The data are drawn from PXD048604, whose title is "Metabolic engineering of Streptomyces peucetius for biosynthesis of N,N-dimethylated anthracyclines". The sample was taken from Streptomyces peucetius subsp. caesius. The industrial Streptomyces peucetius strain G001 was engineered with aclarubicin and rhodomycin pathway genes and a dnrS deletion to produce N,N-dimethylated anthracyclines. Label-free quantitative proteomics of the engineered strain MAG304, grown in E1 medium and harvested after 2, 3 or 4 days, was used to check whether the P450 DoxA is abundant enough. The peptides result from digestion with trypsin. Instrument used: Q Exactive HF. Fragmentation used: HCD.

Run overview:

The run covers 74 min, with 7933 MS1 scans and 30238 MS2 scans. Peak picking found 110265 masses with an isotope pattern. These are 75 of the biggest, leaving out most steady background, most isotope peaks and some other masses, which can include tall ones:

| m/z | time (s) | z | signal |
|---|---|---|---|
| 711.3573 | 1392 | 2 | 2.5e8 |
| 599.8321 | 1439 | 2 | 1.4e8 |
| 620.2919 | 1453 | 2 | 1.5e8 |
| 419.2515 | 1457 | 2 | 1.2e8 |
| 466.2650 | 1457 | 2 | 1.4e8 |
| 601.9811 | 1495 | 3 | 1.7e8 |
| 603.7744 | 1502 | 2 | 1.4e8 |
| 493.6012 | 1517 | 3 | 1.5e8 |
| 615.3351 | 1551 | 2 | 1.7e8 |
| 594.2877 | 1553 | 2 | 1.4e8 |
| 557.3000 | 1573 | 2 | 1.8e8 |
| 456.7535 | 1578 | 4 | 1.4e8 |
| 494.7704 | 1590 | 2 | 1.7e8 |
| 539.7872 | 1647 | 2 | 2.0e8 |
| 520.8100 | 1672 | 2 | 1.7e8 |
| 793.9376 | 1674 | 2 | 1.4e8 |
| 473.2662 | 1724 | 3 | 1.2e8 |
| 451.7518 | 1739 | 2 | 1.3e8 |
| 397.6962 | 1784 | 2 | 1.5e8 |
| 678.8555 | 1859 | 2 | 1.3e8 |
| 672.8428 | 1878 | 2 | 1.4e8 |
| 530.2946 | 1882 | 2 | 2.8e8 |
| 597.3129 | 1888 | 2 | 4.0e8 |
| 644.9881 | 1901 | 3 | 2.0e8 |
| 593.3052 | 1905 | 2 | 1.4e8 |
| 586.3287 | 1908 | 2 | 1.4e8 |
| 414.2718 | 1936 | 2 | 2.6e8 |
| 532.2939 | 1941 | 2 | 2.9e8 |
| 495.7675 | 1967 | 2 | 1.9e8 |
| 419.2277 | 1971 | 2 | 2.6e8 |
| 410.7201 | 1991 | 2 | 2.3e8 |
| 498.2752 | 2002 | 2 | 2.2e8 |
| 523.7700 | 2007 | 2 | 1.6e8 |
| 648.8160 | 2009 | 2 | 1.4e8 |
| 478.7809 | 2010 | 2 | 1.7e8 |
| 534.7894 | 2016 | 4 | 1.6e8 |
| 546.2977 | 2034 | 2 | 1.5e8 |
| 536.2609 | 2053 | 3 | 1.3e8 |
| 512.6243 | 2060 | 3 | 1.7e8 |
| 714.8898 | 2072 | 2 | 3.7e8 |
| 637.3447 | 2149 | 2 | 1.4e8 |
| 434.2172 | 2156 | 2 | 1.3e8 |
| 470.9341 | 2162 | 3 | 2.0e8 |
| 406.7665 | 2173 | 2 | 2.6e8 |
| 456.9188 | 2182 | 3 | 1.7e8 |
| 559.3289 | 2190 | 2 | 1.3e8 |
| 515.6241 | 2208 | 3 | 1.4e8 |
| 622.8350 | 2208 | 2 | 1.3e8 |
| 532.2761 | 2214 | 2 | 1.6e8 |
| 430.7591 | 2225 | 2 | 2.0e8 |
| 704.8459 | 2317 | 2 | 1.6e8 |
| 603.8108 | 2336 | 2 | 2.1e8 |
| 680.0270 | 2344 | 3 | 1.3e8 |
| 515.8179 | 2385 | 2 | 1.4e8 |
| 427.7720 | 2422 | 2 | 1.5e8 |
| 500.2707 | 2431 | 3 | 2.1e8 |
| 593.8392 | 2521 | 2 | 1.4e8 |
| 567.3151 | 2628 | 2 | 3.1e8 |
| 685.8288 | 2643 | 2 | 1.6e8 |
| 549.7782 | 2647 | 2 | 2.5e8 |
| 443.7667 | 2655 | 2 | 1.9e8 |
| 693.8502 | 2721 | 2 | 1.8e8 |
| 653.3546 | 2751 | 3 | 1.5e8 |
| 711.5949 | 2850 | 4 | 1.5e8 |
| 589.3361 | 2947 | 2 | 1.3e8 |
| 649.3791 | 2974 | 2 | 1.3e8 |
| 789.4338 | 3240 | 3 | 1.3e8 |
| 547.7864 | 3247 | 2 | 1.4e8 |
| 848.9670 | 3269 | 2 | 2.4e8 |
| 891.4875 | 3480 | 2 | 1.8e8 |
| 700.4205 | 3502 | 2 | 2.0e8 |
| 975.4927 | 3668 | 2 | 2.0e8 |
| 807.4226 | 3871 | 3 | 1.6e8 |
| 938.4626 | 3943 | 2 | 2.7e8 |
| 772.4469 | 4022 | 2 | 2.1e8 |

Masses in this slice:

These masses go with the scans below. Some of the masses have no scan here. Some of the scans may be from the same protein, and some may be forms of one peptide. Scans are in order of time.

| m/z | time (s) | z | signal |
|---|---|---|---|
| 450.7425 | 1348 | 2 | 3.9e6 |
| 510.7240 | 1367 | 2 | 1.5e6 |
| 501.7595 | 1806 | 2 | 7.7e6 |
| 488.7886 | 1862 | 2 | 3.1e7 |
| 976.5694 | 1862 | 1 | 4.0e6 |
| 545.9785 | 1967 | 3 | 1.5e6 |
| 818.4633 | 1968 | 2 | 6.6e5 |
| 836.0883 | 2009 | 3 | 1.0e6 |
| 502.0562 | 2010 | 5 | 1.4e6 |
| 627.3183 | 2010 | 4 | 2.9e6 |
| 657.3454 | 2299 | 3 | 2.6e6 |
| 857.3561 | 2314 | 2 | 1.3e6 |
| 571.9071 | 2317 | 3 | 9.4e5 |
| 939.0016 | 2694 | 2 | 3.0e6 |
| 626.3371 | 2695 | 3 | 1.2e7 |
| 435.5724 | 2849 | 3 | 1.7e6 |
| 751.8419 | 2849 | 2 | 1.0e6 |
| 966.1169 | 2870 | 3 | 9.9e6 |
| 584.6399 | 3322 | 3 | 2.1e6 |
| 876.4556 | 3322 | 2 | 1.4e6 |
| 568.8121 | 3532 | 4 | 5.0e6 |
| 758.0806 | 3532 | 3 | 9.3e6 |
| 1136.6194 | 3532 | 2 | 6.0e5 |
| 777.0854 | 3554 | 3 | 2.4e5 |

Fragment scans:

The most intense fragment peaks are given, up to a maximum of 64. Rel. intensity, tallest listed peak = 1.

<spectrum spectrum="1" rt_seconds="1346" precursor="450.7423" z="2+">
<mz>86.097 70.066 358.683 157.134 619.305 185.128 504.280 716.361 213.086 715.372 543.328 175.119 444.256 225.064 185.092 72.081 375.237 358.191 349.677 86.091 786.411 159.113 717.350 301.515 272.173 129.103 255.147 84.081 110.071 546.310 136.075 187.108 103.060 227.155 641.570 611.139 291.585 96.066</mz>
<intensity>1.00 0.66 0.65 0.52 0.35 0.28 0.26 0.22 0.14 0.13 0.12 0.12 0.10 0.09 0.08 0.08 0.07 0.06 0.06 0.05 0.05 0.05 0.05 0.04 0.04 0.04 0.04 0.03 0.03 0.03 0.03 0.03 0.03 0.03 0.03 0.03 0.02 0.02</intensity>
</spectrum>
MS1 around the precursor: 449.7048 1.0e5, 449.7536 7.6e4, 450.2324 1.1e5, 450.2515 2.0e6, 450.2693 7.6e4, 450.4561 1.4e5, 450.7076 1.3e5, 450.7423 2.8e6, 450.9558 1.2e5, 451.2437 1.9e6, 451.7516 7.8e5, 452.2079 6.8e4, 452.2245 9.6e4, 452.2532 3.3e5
Best hit: LAPDETVR - 75%
Source protein: D-inositol 3-phosphate glycosyltransferase (OGH68_11795, A0ABY6I8C1), if the peptide is right
Ions assigned:
m/z 175.119: y1
m/z 375.237: y3
m/z 504.280: y4
m/z 619.305: y5
m/z 716.361: y6
m/z 358.683: y6++
m/z 185.128: b2
m/z 349.677: y6-H2O++
m/z 157.134: a2
m/z 185.092: int PD-CO
m/z 213.086: int PD
m/z 70.066: immonium P
m/z 72.081: immonium V
m/z 86.097: immonium L/I

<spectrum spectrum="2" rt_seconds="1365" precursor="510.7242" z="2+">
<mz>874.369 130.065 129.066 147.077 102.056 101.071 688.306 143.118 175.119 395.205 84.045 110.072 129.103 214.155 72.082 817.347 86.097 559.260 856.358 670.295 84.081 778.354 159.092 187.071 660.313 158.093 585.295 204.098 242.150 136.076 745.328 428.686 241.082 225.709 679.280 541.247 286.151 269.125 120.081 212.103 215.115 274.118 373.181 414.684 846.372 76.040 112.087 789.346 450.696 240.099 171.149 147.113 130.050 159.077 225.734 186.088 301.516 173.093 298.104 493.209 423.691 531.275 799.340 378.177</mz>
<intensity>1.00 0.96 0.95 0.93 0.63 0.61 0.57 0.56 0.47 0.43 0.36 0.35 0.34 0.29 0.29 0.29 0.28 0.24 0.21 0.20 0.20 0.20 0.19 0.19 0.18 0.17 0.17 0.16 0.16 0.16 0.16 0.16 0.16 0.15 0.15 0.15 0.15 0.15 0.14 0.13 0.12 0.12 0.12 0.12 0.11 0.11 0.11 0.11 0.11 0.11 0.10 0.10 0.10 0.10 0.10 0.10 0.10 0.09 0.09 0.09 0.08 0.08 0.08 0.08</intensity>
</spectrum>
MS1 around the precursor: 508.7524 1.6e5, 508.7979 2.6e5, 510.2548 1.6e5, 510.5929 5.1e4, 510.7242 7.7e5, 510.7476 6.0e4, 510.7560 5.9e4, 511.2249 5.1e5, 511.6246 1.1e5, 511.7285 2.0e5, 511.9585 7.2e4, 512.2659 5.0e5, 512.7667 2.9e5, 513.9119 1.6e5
Best hit: ERSWEEGAG - 99%
Ions assigned:
m/z 76.040: y1
m/z 147.077: y2
m/z 204.098: y3
m/z 286.151: b2
m/z 373.181: b3
m/z 559.260: b4
m/z 688.306: b5
m/z 817.347: b6
m/z 874.369: b7
m/z 129.066: y2-H2O
m/z 186.088: y3-H2O
m/z 269.125: b2-NH3
m/z 541.247: b4-H2O
m/z 670.295: b5-H2O
m/z 799.340: b6-H2O
m/z 856.358: b7-H2O
m/z 428.686: b7-H2O++
m/z 102.056: a1
m/z 660.313: a5
m/z 846.372: a7
m/z 84.045: immonium E-H2O
m/z 112.087: immonium R-NH3
m/z 159.092: immonium W

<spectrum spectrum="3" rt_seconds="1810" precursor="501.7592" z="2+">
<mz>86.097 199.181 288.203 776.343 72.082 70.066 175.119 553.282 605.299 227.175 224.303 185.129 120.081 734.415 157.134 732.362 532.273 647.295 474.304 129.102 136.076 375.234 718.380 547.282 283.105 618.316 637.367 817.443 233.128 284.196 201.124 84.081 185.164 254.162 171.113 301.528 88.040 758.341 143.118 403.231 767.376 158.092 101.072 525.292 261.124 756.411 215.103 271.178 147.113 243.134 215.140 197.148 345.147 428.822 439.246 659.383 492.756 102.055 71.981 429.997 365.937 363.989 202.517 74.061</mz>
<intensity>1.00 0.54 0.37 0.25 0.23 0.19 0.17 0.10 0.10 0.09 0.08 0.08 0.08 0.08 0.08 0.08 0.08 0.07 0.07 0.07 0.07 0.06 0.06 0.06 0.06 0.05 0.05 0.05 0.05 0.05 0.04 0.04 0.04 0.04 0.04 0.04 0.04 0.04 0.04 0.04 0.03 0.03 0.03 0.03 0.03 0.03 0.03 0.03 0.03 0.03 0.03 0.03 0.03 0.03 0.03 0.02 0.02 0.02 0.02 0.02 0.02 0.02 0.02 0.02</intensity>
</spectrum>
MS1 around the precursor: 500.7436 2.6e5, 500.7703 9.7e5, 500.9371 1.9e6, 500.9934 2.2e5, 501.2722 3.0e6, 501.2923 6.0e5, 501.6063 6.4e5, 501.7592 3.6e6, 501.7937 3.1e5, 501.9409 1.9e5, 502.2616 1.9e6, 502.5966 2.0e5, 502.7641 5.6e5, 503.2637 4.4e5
Best hit: LIEDEDLR - 99%
Source protein: D-inositol 3-phosphate glycosyltransferase (OGH68_11795, A0ABY6I8C1)
Ions assigned:
m/z 175.119: y1
m/z 288.203: y2
m/z 403.231: y3
m/z 532.273: y4
m/z 647.295: y5
m/z 776.343: y6
m/z 227.175: b2
m/z 158.092: y1-NH3
m/z 271.178: y2-NH3
m/z 199.181: a2
m/z 492.756: precursor-H2O++
m/z 215.140: int IE-CO
m/z 243.134: int IE
m/z 86.097: immonium L/I
m/z 88.040: immonium D
m/z 102.055: immonium E
Another precursor seems to contribute: RPNANVDPYVVTR (3+), giving b2 254.162, y3 375.234, y4 474.304, b5 553.282, y5 637.367, y6 734.415, b7 767.376

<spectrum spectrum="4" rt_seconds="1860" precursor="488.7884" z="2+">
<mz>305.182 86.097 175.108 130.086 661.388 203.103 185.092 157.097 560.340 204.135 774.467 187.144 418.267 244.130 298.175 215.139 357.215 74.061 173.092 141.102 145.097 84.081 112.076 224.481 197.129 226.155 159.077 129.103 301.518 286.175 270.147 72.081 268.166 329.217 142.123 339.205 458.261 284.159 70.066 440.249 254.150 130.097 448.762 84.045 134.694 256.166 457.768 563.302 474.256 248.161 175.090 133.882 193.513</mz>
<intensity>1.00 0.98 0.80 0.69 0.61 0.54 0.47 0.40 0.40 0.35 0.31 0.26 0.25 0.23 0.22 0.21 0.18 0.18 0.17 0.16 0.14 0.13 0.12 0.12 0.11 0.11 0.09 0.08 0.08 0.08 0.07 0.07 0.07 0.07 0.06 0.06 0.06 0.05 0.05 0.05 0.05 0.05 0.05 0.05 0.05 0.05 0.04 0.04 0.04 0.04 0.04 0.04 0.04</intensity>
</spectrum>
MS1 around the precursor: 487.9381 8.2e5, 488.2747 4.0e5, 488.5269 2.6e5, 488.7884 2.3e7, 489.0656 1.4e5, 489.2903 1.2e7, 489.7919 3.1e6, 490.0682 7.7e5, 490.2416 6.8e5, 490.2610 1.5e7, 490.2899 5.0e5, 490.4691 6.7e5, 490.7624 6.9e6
Best hit: TTIAAATISK - 90%
Ions assigned:
m/z 661.388: y7
m/z 774.467: y8
m/z 203.103: b2
m/z 458.261: b5
m/z 129.103: y1-H2O
m/z 130.086: y1-NH3
m/z 329.217: y3-H2O
m/z 185.092: b2-H2O
m/z 298.175: b3-H2O
m/z 440.249: b5-H2O
m/z 74.061: a1
m/z 175.108: a2
m/z 145.097: int AT-CO
m/z 173.092: int AT
m/z 187.144: int TI-CO
m/z 197.129: int TI-H2O
m/z 215.139: int TI
m/z 244.130: int AAT
m/z 256.166: int IAA
m/z 268.166: int TIA-H2O
m/z 286.175: int TIA
m/z 357.215: int TIAA
m/z 84.081: immonium K-NH3
m/z 86.097: immonium L/I

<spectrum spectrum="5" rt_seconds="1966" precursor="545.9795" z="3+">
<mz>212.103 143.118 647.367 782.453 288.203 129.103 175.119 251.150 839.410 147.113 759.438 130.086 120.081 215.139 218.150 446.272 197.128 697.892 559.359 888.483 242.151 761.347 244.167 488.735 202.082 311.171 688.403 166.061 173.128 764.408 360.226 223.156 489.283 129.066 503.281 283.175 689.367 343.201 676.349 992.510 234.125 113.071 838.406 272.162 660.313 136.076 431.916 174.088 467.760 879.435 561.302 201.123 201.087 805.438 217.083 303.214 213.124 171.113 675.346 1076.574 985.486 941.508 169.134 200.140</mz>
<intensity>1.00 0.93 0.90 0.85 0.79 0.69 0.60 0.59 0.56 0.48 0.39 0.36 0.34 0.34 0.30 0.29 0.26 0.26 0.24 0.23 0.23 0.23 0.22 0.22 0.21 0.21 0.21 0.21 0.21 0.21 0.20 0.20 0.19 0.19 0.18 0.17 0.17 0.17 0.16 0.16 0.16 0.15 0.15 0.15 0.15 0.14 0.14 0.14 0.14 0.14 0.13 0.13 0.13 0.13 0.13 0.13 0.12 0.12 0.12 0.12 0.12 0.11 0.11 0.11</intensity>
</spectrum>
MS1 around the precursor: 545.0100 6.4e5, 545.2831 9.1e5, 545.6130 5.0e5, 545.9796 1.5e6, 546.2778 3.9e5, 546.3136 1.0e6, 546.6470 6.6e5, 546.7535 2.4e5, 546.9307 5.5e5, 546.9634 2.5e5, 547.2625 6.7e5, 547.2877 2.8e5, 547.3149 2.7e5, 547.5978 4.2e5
Best hit: AGLTPVRPGQVAEAAAK - 99%
Ions assigned:
m/z 147.113: y1
m/z 218.150: y2
m/z 360.226: y4
m/z 941.508: y10
m/z 647.367: y13++
m/z 697.892: y14++
m/z 129.066: b2
m/z 242.151: b3
m/z 343.201: b4
m/z 489.283: b10++
m/z 129.103: y1-H2O
m/z 130.086: y1-NH3
m/z 200.140: y2-H2O
m/z 201.123: y2-NH3
m/z 272.162: y3-NH3

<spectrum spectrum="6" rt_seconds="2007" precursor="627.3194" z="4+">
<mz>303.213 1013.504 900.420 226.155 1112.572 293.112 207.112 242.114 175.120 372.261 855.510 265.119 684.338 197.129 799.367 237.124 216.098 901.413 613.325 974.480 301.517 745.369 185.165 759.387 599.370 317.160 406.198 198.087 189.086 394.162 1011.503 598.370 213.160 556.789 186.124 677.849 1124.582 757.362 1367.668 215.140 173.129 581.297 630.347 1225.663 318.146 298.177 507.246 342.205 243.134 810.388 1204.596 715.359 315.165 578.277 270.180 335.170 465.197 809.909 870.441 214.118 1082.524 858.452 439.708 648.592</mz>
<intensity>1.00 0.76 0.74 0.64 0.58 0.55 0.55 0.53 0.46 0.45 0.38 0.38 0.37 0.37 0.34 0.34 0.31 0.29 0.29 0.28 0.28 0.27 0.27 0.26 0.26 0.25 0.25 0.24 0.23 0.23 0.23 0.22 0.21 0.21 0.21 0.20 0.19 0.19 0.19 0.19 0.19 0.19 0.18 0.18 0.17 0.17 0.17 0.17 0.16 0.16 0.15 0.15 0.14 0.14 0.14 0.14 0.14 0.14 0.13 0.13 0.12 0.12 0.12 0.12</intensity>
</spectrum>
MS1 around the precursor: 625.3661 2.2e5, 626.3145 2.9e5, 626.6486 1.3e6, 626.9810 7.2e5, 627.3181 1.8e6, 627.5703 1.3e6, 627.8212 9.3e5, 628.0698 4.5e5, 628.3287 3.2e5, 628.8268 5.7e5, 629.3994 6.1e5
Best hit: GASFPVTVDHKYGSTTIDEEPKK - 90%
Ions assigned:
m/z 372.261: y3
m/z 630.347: y5
m/z 745.369: y6
m/z 858.452: y7
m/z 1204.596: y11
m/z 1367.668: y12
m/z 684.338: y12++
m/z 974.480: y17++
m/z 715.359: y19+++
m/z 216.098: b3
m/z 1011.503: b10
m/z 613.325: y5-NH3
m/z 198.087: b3-H2O

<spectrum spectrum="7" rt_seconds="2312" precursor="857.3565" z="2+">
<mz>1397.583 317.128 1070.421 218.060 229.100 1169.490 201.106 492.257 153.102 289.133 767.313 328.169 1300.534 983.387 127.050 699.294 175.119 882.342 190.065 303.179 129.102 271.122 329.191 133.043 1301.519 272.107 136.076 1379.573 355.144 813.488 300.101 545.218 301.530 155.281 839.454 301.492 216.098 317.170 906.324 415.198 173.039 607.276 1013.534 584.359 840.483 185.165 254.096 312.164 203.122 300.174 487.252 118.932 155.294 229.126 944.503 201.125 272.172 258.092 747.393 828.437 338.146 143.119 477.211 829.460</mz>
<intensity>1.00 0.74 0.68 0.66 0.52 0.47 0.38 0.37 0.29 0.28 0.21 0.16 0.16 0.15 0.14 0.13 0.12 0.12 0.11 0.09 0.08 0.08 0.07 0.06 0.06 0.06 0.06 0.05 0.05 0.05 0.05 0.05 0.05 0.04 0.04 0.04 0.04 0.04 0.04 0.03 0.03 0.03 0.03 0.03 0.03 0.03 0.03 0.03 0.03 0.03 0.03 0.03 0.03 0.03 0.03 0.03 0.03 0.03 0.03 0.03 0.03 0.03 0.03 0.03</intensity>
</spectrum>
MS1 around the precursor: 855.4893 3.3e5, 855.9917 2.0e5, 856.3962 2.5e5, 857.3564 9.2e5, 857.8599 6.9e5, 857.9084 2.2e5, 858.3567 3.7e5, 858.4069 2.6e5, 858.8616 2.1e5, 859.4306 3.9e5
Best hit: C[Carbamidomethyl]GVPMVSTDC[Carbamidomethyl]DYGPR - 99%
Source protein: D-inositol 3-phosphate glycosyltransferase (OGH68_11795, A0ABY6I8C1)
Ions assigned:
m/z 175.119: y1
m/z 272.172: y2
m/z 329.191: y3
m/z 492.257: y4
m/z 767.313: y6
m/z 882.342: y7
m/z 983.387: y8
m/z 1070.421: y9
m/z 1169.490: y10
m/z 1300.534: y11
m/z 1397.583: y12
m/z 699.294: y12++
m/z 218.060: b2
m/z 317.128: b3
m/z 545.218: b5
m/z 312.164: y3-NH3
m/z 1379.573: y12-H2O
m/z 133.043: a1
m/z 190.065: a2
m/z 289.133: a3
m/z 201.106: int PM-CO
m/z 229.100: int PM
m/z 328.169: int VPM
m/z 415.198: int PMVS
m/z 136.076: immonium Y

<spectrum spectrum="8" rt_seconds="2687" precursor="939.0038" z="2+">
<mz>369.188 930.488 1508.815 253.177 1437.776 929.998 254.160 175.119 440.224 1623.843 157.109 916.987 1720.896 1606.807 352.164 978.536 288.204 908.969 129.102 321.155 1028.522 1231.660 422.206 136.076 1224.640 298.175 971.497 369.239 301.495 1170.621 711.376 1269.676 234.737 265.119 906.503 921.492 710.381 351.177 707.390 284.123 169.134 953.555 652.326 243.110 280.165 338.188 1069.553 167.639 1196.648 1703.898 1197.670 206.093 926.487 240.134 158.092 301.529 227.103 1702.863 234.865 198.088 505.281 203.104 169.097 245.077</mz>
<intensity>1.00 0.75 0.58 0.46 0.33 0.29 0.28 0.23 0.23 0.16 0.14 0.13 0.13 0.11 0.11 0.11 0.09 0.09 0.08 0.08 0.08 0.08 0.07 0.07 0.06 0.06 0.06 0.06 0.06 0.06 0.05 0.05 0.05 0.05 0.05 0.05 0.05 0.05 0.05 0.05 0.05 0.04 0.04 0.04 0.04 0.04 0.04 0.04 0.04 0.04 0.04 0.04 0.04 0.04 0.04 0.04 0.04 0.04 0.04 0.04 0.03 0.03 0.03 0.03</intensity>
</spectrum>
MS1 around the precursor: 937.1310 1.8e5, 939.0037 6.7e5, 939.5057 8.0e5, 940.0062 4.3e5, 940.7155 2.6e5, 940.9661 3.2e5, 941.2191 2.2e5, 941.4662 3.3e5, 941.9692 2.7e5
Best hit: RPDAPAVTYGPVTLTYR - 99%
Ions assigned:
m/z 175.119: y1
m/z 338.188: y2
m/z 906.503: y8
m/z 1069.553: y9
m/z 1170.621: y10
m/z 1269.676: y11
m/z 1437.776: y13
m/z 1508.815: y14
m/z 1623.843: y15
m/z 1720.896: y16
m/z 254.160: b2
m/z 369.188: b3
m/z 440.224: b4
m/z 707.390: b7
m/z 971.497: b9
m/z 1028.522: b10
m/z 1224.640: b12
m/z 1702.863: b16
m/z 157.109: y1-H2O
m/z 158.092: y1-NH3
m/z 321.155: y2-NH3
m/z 422.206: y3-NH3
m/z 710.381: y13-H2O++
m/z 1606.807: y15-NH3
m/z 351.177: b3-H2O
m/z 352.164: b3-NH3
m/z 711.376: b14-NH3++
m/z 1196.648: a12
m/z 929.998: precursor-H2O++
m/z 930.488: precursor-NH3++
m/z 169.097: int AP
m/z 240.134: int APA
m/z 265.119: int TY
m/z 280.165: int PVT-H2O
m/z 284.123: int PDA
m/z 298.175: int PVT
m/z 136.076: immonium Y

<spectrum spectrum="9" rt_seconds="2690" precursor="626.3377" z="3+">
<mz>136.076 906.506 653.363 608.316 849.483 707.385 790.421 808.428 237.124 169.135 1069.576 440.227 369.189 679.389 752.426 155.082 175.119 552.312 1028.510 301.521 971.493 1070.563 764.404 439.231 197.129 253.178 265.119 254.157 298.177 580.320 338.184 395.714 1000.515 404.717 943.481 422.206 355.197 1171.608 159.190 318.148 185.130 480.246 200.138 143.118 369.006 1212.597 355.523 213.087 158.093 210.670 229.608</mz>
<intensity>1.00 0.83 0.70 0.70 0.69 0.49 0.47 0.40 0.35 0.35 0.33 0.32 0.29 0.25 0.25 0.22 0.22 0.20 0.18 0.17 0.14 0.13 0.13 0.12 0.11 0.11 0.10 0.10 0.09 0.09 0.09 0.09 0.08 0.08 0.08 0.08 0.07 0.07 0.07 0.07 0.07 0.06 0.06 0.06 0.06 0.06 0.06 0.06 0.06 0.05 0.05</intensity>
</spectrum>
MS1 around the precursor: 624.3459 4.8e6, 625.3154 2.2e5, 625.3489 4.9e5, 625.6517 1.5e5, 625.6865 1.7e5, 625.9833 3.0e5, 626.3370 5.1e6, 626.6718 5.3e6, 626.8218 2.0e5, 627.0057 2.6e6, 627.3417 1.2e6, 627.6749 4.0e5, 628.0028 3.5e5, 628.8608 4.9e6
The same neutral mass as scan 8, in a different charge state and at about the same time. Recurring here: scan 8's b4, b7, b9, b10, y1, y2, y8 and y9.
Best hit: RPDAPAVTYGPVTLTYR - 99%
Ions assigned:
m/z 175.119: y1
m/z 338.184: y2
m/z 439.231: y3
m/z 552.312: y4
m/z 653.363: y5
m/z 752.426: y6
m/z 849.483: y7
m/z 906.506: y8
m/z 1069.576: y9
m/z 254.157: b2
m/z 369.189: b3
m/z 440.227: b4
m/z 608.316: b6
m/z 707.385: b7
m/z 808.428: b8
m/z 404.717: b8++
m/z 971.493: b9
m/z 1028.510: b10
m/z 158.093: y1-NH3
m/z 422.206: y3-NH3
m/z 790.421: b8-H2O
m/z 395.714: b8-H2O++
m/z 580.320: a6
m/z 679.389: a7
m/z 155.082: int GP
m/z 169.135: int PV-CO
m/z 197.129: int PV
m/z 213.087: int PD
m/z 237.124: int TY-CO
m/z 265.119: int TY
m/z 298.177: int PVT
m/z 318.148: int YGP
m/z 355.197: int GPVT
m/z 136.076: immonium Y

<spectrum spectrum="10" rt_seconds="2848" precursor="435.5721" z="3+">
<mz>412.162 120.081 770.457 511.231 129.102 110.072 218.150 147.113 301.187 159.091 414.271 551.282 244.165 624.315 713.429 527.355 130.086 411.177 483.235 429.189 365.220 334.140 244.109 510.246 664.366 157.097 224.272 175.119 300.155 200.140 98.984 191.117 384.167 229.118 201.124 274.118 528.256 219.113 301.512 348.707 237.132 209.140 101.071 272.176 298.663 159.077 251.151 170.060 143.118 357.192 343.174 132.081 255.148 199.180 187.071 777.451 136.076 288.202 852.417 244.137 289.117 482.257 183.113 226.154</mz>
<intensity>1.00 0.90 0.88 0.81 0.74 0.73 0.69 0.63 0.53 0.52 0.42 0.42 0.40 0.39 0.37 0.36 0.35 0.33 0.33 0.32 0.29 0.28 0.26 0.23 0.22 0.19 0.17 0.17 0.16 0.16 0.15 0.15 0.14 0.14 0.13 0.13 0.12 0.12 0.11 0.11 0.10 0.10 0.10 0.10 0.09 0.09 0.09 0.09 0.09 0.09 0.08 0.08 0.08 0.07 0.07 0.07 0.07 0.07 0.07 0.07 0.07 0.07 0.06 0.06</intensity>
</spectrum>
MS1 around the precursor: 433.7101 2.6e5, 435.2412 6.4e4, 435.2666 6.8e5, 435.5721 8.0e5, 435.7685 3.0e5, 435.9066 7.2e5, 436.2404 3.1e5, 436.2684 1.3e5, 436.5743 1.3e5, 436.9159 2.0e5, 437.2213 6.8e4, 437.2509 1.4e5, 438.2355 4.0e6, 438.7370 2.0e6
Best hit: QYHVLLDAFAK - 99%
Source protein: D-inositol 3-phosphate glycosyltransferase (OGH68_11795, A0ABY6I8C1)
Ions assigned:
m/z 147.113: y1
m/z 218.150: y2
m/z 365.220: y3
m/z 183.113: y3++
m/z 551.282: y5
m/z 664.366: y6
m/z 777.451: y7
m/z 429.189: b3
m/z 528.256: b4
m/z 129.102: y1-H2O
m/z 130.086: y1-NH3
m/z 200.140: y2-H2O
m/z 201.124: y2-NH3
m/z 274.118: b2-H2O
m/z 411.177: b3-H2O
m/z 412.162: b3-NH3
m/z 510.246: b4-H2O
m/z 511.231: b4-NH3
m/z 624.315: b5-NH3
m/z 852.417: b7-NH3
m/z 101.071: a1
m/z 159.077: int DA-CO
m/z 187.071: int DA
m/z 191.117: int AF-CO
m/z 209.140: int HV-CO
m/z 219.113: int AF
m/z 229.118: int LD
m/z 237.132: int HV
m/z 300.155: int LDA
m/z 334.140: int DAF
m/z 110.072: immonium H
m/z 120.081: immonium F
m/z 136.076: immonium Y
Another precursor seems to contribute: VGWIIGPK (2+), giving b2 157.097, y2 244.165, y3 301.187, b3 343.174, y4 414.271, y5 527.355, y6 713.429, y7 770.457

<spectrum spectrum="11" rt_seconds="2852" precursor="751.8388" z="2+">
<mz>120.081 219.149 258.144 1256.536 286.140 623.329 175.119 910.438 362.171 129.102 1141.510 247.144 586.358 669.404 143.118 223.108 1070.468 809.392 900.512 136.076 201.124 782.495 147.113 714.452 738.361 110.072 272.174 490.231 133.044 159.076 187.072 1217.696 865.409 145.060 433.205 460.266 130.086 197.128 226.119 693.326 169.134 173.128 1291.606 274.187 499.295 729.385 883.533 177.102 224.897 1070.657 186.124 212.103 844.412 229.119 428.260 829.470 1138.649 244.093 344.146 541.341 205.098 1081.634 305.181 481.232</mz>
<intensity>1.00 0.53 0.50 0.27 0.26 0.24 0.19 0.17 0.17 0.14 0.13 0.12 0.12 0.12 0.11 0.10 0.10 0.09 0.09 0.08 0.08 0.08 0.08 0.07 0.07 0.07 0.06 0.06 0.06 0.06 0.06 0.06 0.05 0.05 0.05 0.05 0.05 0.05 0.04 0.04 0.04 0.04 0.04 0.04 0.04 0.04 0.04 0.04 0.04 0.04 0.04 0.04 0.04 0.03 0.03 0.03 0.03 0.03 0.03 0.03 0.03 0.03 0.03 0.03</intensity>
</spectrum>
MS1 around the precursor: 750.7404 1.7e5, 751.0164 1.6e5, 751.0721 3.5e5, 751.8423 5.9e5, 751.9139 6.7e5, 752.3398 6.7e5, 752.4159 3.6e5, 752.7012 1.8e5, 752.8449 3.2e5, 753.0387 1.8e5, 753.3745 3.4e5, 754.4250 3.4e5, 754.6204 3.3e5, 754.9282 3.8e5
Best hit: FVDAC[Carbamidomethyl]TADYWVR - 99%
Ions assigned:
m/z 175.119: y1
m/z 274.187: y2
m/z 460.266: y3
m/z 623.329: y4
m/z 738.361: y5
m/z 809.392: y6
m/z 910.438: y7
m/z 1070.468: y8
m/z 1141.510: y9
m/z 1256.536: y10
m/z 247.144: b2
m/z 362.171: b3
m/z 433.205: b4
m/z 219.149: a2
m/z 159.076: int DA-CO
m/z 187.072: int DA
m/z 286.140: int VDA
m/z 120.081: immonium F
m/z 133.044: immonium C(cam)
m/z 136.076: immonium Y

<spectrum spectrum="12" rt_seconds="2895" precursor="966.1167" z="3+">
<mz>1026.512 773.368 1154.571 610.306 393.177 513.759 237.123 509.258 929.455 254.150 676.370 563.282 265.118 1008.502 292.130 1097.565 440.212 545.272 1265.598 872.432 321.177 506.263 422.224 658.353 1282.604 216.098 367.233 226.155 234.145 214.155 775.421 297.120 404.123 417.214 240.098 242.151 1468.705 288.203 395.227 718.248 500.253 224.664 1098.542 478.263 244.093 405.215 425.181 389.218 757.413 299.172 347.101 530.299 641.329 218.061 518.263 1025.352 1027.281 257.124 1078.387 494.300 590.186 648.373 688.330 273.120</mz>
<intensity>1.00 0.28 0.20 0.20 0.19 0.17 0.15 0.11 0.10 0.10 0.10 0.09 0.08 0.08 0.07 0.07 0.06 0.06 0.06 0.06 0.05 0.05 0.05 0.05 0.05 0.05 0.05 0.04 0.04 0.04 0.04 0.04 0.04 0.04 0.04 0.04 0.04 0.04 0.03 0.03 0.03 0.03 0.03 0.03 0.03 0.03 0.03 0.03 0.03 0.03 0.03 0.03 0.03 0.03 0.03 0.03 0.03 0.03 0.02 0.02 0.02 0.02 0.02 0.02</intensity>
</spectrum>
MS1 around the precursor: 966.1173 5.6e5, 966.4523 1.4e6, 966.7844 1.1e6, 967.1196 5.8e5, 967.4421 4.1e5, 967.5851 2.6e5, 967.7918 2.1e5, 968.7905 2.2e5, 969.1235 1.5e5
Best hit: TYQIGIVSYGEGC[Carbamidomethyl]GEQGAPGVYTSTSSK - 99%
Ions assigned:
m/z 234.145: y2
m/z 321.177: y3
m/z 422.224: y4
m/z 509.258: y5
m/z 610.306: y6
m/z 773.368: y7
m/z 872.432: y8
m/z 929.455: y9
m/z 1026.512: y10
m/z 513.759: y10++
m/z 1154.571: y12
m/z 1468.705: y15
m/z 265.118: b2
m/z 393.177: b3
m/z 506.263: b4
m/z 563.282: b5
m/z 676.370: b6
m/z 1265.598: y13-NH3
m/z 545.272: b5-H2O
m/z 658.353: b6-H2O
m/z 1008.502: b9-NH3
m/z 237.123: a2
m/z 478.263: a4
m/z 648.373: a6
m/z 214.155: int QI-CO
m/z 218.061: int GC[Carbamidomethyl]
m/z 242.151: int QI
m/z 244.093: int GEG
m/z 254.150: int PGV
m/z 257.124: int QGA
m/z 292.130: int YQ
m/z 299.172: int QIG
m/z 347.101: int EGC[Carbamidomethyl]
m/z 404.123: int GEGC[Carbamidomethyl]
m/z 405.215: int YQI
m/z 417.214: int PGVY
m/z 518.263: int PGVYT

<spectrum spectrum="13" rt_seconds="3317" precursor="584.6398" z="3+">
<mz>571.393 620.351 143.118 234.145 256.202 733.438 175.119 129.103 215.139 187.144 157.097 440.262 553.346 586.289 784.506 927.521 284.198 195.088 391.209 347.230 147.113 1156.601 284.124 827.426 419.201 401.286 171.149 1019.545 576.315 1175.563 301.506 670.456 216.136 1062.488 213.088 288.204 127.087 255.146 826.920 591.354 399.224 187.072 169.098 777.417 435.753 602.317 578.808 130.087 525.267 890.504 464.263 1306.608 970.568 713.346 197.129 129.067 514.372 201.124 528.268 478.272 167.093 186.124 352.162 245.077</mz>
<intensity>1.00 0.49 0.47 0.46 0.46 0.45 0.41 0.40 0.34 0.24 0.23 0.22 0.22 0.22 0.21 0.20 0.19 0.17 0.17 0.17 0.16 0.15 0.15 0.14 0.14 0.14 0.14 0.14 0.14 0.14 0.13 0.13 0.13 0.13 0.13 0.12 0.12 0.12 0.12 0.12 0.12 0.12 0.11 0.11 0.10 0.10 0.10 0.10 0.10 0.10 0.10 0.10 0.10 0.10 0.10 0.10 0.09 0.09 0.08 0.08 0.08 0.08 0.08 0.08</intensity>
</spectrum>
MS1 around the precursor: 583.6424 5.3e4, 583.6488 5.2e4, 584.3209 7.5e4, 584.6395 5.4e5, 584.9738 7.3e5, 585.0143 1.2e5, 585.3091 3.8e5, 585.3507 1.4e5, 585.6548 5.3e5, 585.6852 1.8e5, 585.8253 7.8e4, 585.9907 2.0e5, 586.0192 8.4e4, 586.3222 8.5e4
Best hit: VGGPADVHELADLMISK - 99%
Source protein: MBL fold metallo-hydrolase (OGH68_08480, A0ABY6I447)
Ions assigned:
m/z 147.113: y1
m/z 234.145: y2
m/z 347.230: y3
m/z 478.272: y4
m/z 591.354: y5
m/z 777.417: y7
m/z 890.504: y8
m/z 1019.545: y9
m/z 1156.601: y10
m/z 578.808: y10++
m/z 826.920: y16++
m/z 157.097: b2
m/z 130.087: y1-NH3
m/z 216.136: y2-H2O
m/z 129.103: a2
m/z 186.124: a3
m/z 284.124: int PAD
m/z 352.162: int DVH
m/z 827.426: y16++ iso1

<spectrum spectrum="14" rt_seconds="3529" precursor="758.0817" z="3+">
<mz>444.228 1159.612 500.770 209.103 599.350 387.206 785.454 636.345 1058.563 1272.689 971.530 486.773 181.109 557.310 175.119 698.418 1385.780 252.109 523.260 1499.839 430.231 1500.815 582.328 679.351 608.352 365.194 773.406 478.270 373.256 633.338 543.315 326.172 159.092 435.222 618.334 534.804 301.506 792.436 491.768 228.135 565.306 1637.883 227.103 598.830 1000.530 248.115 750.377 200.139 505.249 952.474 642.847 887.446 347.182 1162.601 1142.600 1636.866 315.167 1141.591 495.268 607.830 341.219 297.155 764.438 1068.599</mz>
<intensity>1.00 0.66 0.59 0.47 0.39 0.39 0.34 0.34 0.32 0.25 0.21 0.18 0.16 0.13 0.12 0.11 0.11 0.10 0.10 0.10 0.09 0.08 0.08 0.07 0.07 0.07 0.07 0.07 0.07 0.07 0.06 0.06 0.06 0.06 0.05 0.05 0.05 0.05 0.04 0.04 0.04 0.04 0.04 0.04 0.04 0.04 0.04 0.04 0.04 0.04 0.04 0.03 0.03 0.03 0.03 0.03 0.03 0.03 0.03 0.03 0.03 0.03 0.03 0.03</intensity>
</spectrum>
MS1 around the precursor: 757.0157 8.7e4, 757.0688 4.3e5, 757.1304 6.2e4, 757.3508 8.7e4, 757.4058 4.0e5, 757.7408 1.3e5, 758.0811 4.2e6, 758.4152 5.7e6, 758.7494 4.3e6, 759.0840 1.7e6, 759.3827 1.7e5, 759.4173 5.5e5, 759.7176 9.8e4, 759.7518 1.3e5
Best hit: HAGGTVIHNLITSWSVPEVVR - 99%
Ions assigned:
m/z 175.119: y1
m/z 373.256: y3
m/z 599.350: y5
m/z 698.418: y6
m/z 785.454: y7
m/z 971.530: y8
m/z 1058.563: y9
m/z 1159.612: y10
m/z 1272.689: y11
m/z 1385.780: y12
m/z 1636.866: y14
m/z 209.103: b2
m/z 523.260: b6
m/z 636.345: b7
m/z 773.406: b8
m/z 387.206: b8++
m/z 887.446: b9
m/z 444.228: b9++
m/z 1000.530: b10
m/z 500.770: b10++
m/z 557.310: b11++
m/z 607.830: b12++
m/z 582.328: y5-NH3
m/z 1141.591: y10-H2O
m/z 248.115: b3-H2O
m/z 505.249: b6-H2O
m/z 618.334: b7-H2O
m/z 435.222: b9-H2O++
m/z 491.768: b10-H2O++
m/z 598.830: b12-H2O++
m/z 181.109: a2
m/z 495.268: a6
m/z 608.352: a7
m/z 200.139: int NL-CO
m/z 227.103: int PE
m/z 228.135: int NL
m/z 252.109: int HN
m/z 315.167: int GGTV
m/z 326.172: int VPE
m/z 341.219: int NLI
m/z 365.194: int IHN
m/z 159.092: immonium W
m/z 1142.600: y10-H2O iso1
m/z 1637.883: y14 iso1

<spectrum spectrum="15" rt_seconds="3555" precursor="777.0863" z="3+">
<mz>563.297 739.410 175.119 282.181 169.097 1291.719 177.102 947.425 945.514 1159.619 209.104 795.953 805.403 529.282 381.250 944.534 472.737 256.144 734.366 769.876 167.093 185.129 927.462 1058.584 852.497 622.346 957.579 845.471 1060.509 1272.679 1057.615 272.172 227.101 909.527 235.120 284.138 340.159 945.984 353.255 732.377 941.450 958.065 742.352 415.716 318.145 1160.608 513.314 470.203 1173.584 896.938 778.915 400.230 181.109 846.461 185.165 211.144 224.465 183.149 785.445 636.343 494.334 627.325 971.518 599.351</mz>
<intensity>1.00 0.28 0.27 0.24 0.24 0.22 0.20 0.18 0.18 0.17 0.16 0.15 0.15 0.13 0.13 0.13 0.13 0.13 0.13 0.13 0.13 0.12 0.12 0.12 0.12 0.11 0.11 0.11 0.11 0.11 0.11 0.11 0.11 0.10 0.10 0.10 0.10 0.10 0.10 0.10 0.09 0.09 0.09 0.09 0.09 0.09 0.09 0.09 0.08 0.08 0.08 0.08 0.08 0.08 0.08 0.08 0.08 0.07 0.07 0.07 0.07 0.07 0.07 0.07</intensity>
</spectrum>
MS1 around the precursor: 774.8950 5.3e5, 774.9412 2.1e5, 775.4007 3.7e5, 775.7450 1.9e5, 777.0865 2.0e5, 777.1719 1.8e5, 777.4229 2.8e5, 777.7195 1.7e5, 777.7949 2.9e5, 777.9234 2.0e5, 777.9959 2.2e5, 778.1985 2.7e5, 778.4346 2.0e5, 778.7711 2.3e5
Compared with scan 14, this peptide measures about 57.01 Da heavier. Recurring here: scan 14's b7, y1, y5, y7, y8, y9, y10 and y11. Shifted by that mass, divided by the ion's charge: scan 14's b8++ to 415.716, b9++ to 472.737, b10++ to 529.282.
Best hit: HAGGTVIH[Carbamidomethyl]NLITSWSVPEVVR - 65%; alternatively [Carbamidomethyl]-HAGGTVIHNLITSWSVPEVVR - 5%
Positional isomers that this scan does not fully resolve.
Ions assigned under the best match:
m/z 175.119: y1
m/z 599.351: y5
m/z 785.445: y7
m/z 971.518: y8
m/z 1058.584: y9
m/z 1159.619: y10
m/z 1272.679: y11
m/z 209.104: b2
m/z 636.343: b7
m/z 415.716: b8++
m/z 472.737: b9++
m/z 529.282: b10++
m/z 944.534: y16-H2O++
m/z 181.109: a2

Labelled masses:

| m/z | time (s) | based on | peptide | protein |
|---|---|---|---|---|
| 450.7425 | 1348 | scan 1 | LAPDETVR (uncertain) | D-inositol 3-phosphate glycosyltransferase (A0ABY6I8C1), if the peptide is right |
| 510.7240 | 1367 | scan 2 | ERSWEEGAG | - |
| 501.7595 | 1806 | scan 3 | LIEDEDLR | D-inositol 3-phosphate glycosyltransferase (A0ABY6I8C1) |
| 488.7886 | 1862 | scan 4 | TTIAAATISK | - |
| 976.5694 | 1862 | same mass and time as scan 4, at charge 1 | TTIAAATISK | - |
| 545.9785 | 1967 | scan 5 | AGLTPVRPGQVAEAAAK | - |
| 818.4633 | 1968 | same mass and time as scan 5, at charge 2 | AGLTPVRPGQVAEAAAK | - |
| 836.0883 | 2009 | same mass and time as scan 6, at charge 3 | GASFPVTVDHKYGSTTIDEEPKK | - |
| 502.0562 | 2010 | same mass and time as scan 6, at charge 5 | GASFPVTVDHKYGSTTIDEEPKK | - |
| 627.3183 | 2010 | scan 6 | GASFPVTVDHKYGSTTIDEEPKK | - |
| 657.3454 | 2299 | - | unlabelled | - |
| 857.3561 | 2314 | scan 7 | C[Carbamidomethyl]GVPMVSTDC[Carbamidomethyl]DYGPR | D-inositol 3-phosphate glycosyltransferase (A0ABY6I8C1) |
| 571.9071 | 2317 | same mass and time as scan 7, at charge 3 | C[Carbamidomethyl]GVPMVSTDC[Carbamidomethyl]DYGPR | D-inositol 3-phosphate glycosyltransferase (A0ABY6I8C1) |
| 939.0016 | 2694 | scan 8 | RPDAPAVTYGPVTLTYR | - |
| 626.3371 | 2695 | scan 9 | RPDAPAVTYGPVTLTYR | - |
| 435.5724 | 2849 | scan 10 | QYHVLLDAFAK | D-inositol 3-phosphate glycosyltransferase (A0ABY6I8C1) |
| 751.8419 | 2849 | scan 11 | FVDAC[Carbamidomethyl]TADYWVR | - |
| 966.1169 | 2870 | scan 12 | TYQIGIVSYGEGC[Carbamidomethyl]GEQGAPGVYTSTSSK | - |
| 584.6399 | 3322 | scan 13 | VGGPADVHELADLMISK | MBL fold metallo-hydrolase (A0ABY6I447) |
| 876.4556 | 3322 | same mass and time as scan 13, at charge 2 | VGGPADVHELADLMISK | MBL fold metallo-hydrolase (A0ABY6I447) |
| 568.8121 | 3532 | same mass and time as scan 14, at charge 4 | HAGGTVIHNLITSWSVPEVVR | - |
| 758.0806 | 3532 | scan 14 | HAGGTVIHNLITSWSVPEVVR | - |
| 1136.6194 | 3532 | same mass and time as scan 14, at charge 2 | HAGGTVIHNLITSWSVPEVVR | - |
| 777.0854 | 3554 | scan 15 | HAGGTVIH[Carbamidomethyl]NLITSWSVPEVVR (uncertain) | - |

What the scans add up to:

- Scans 3, 7 and 10: 3 peptides of D-inositol 3-phosphate glycosyltransferase (OGH68_11795, A0ABY6I8C1). These scans cover residues 217-227, 300-314 and 341-348 of its 676 residues. Scan 1 may belong here too.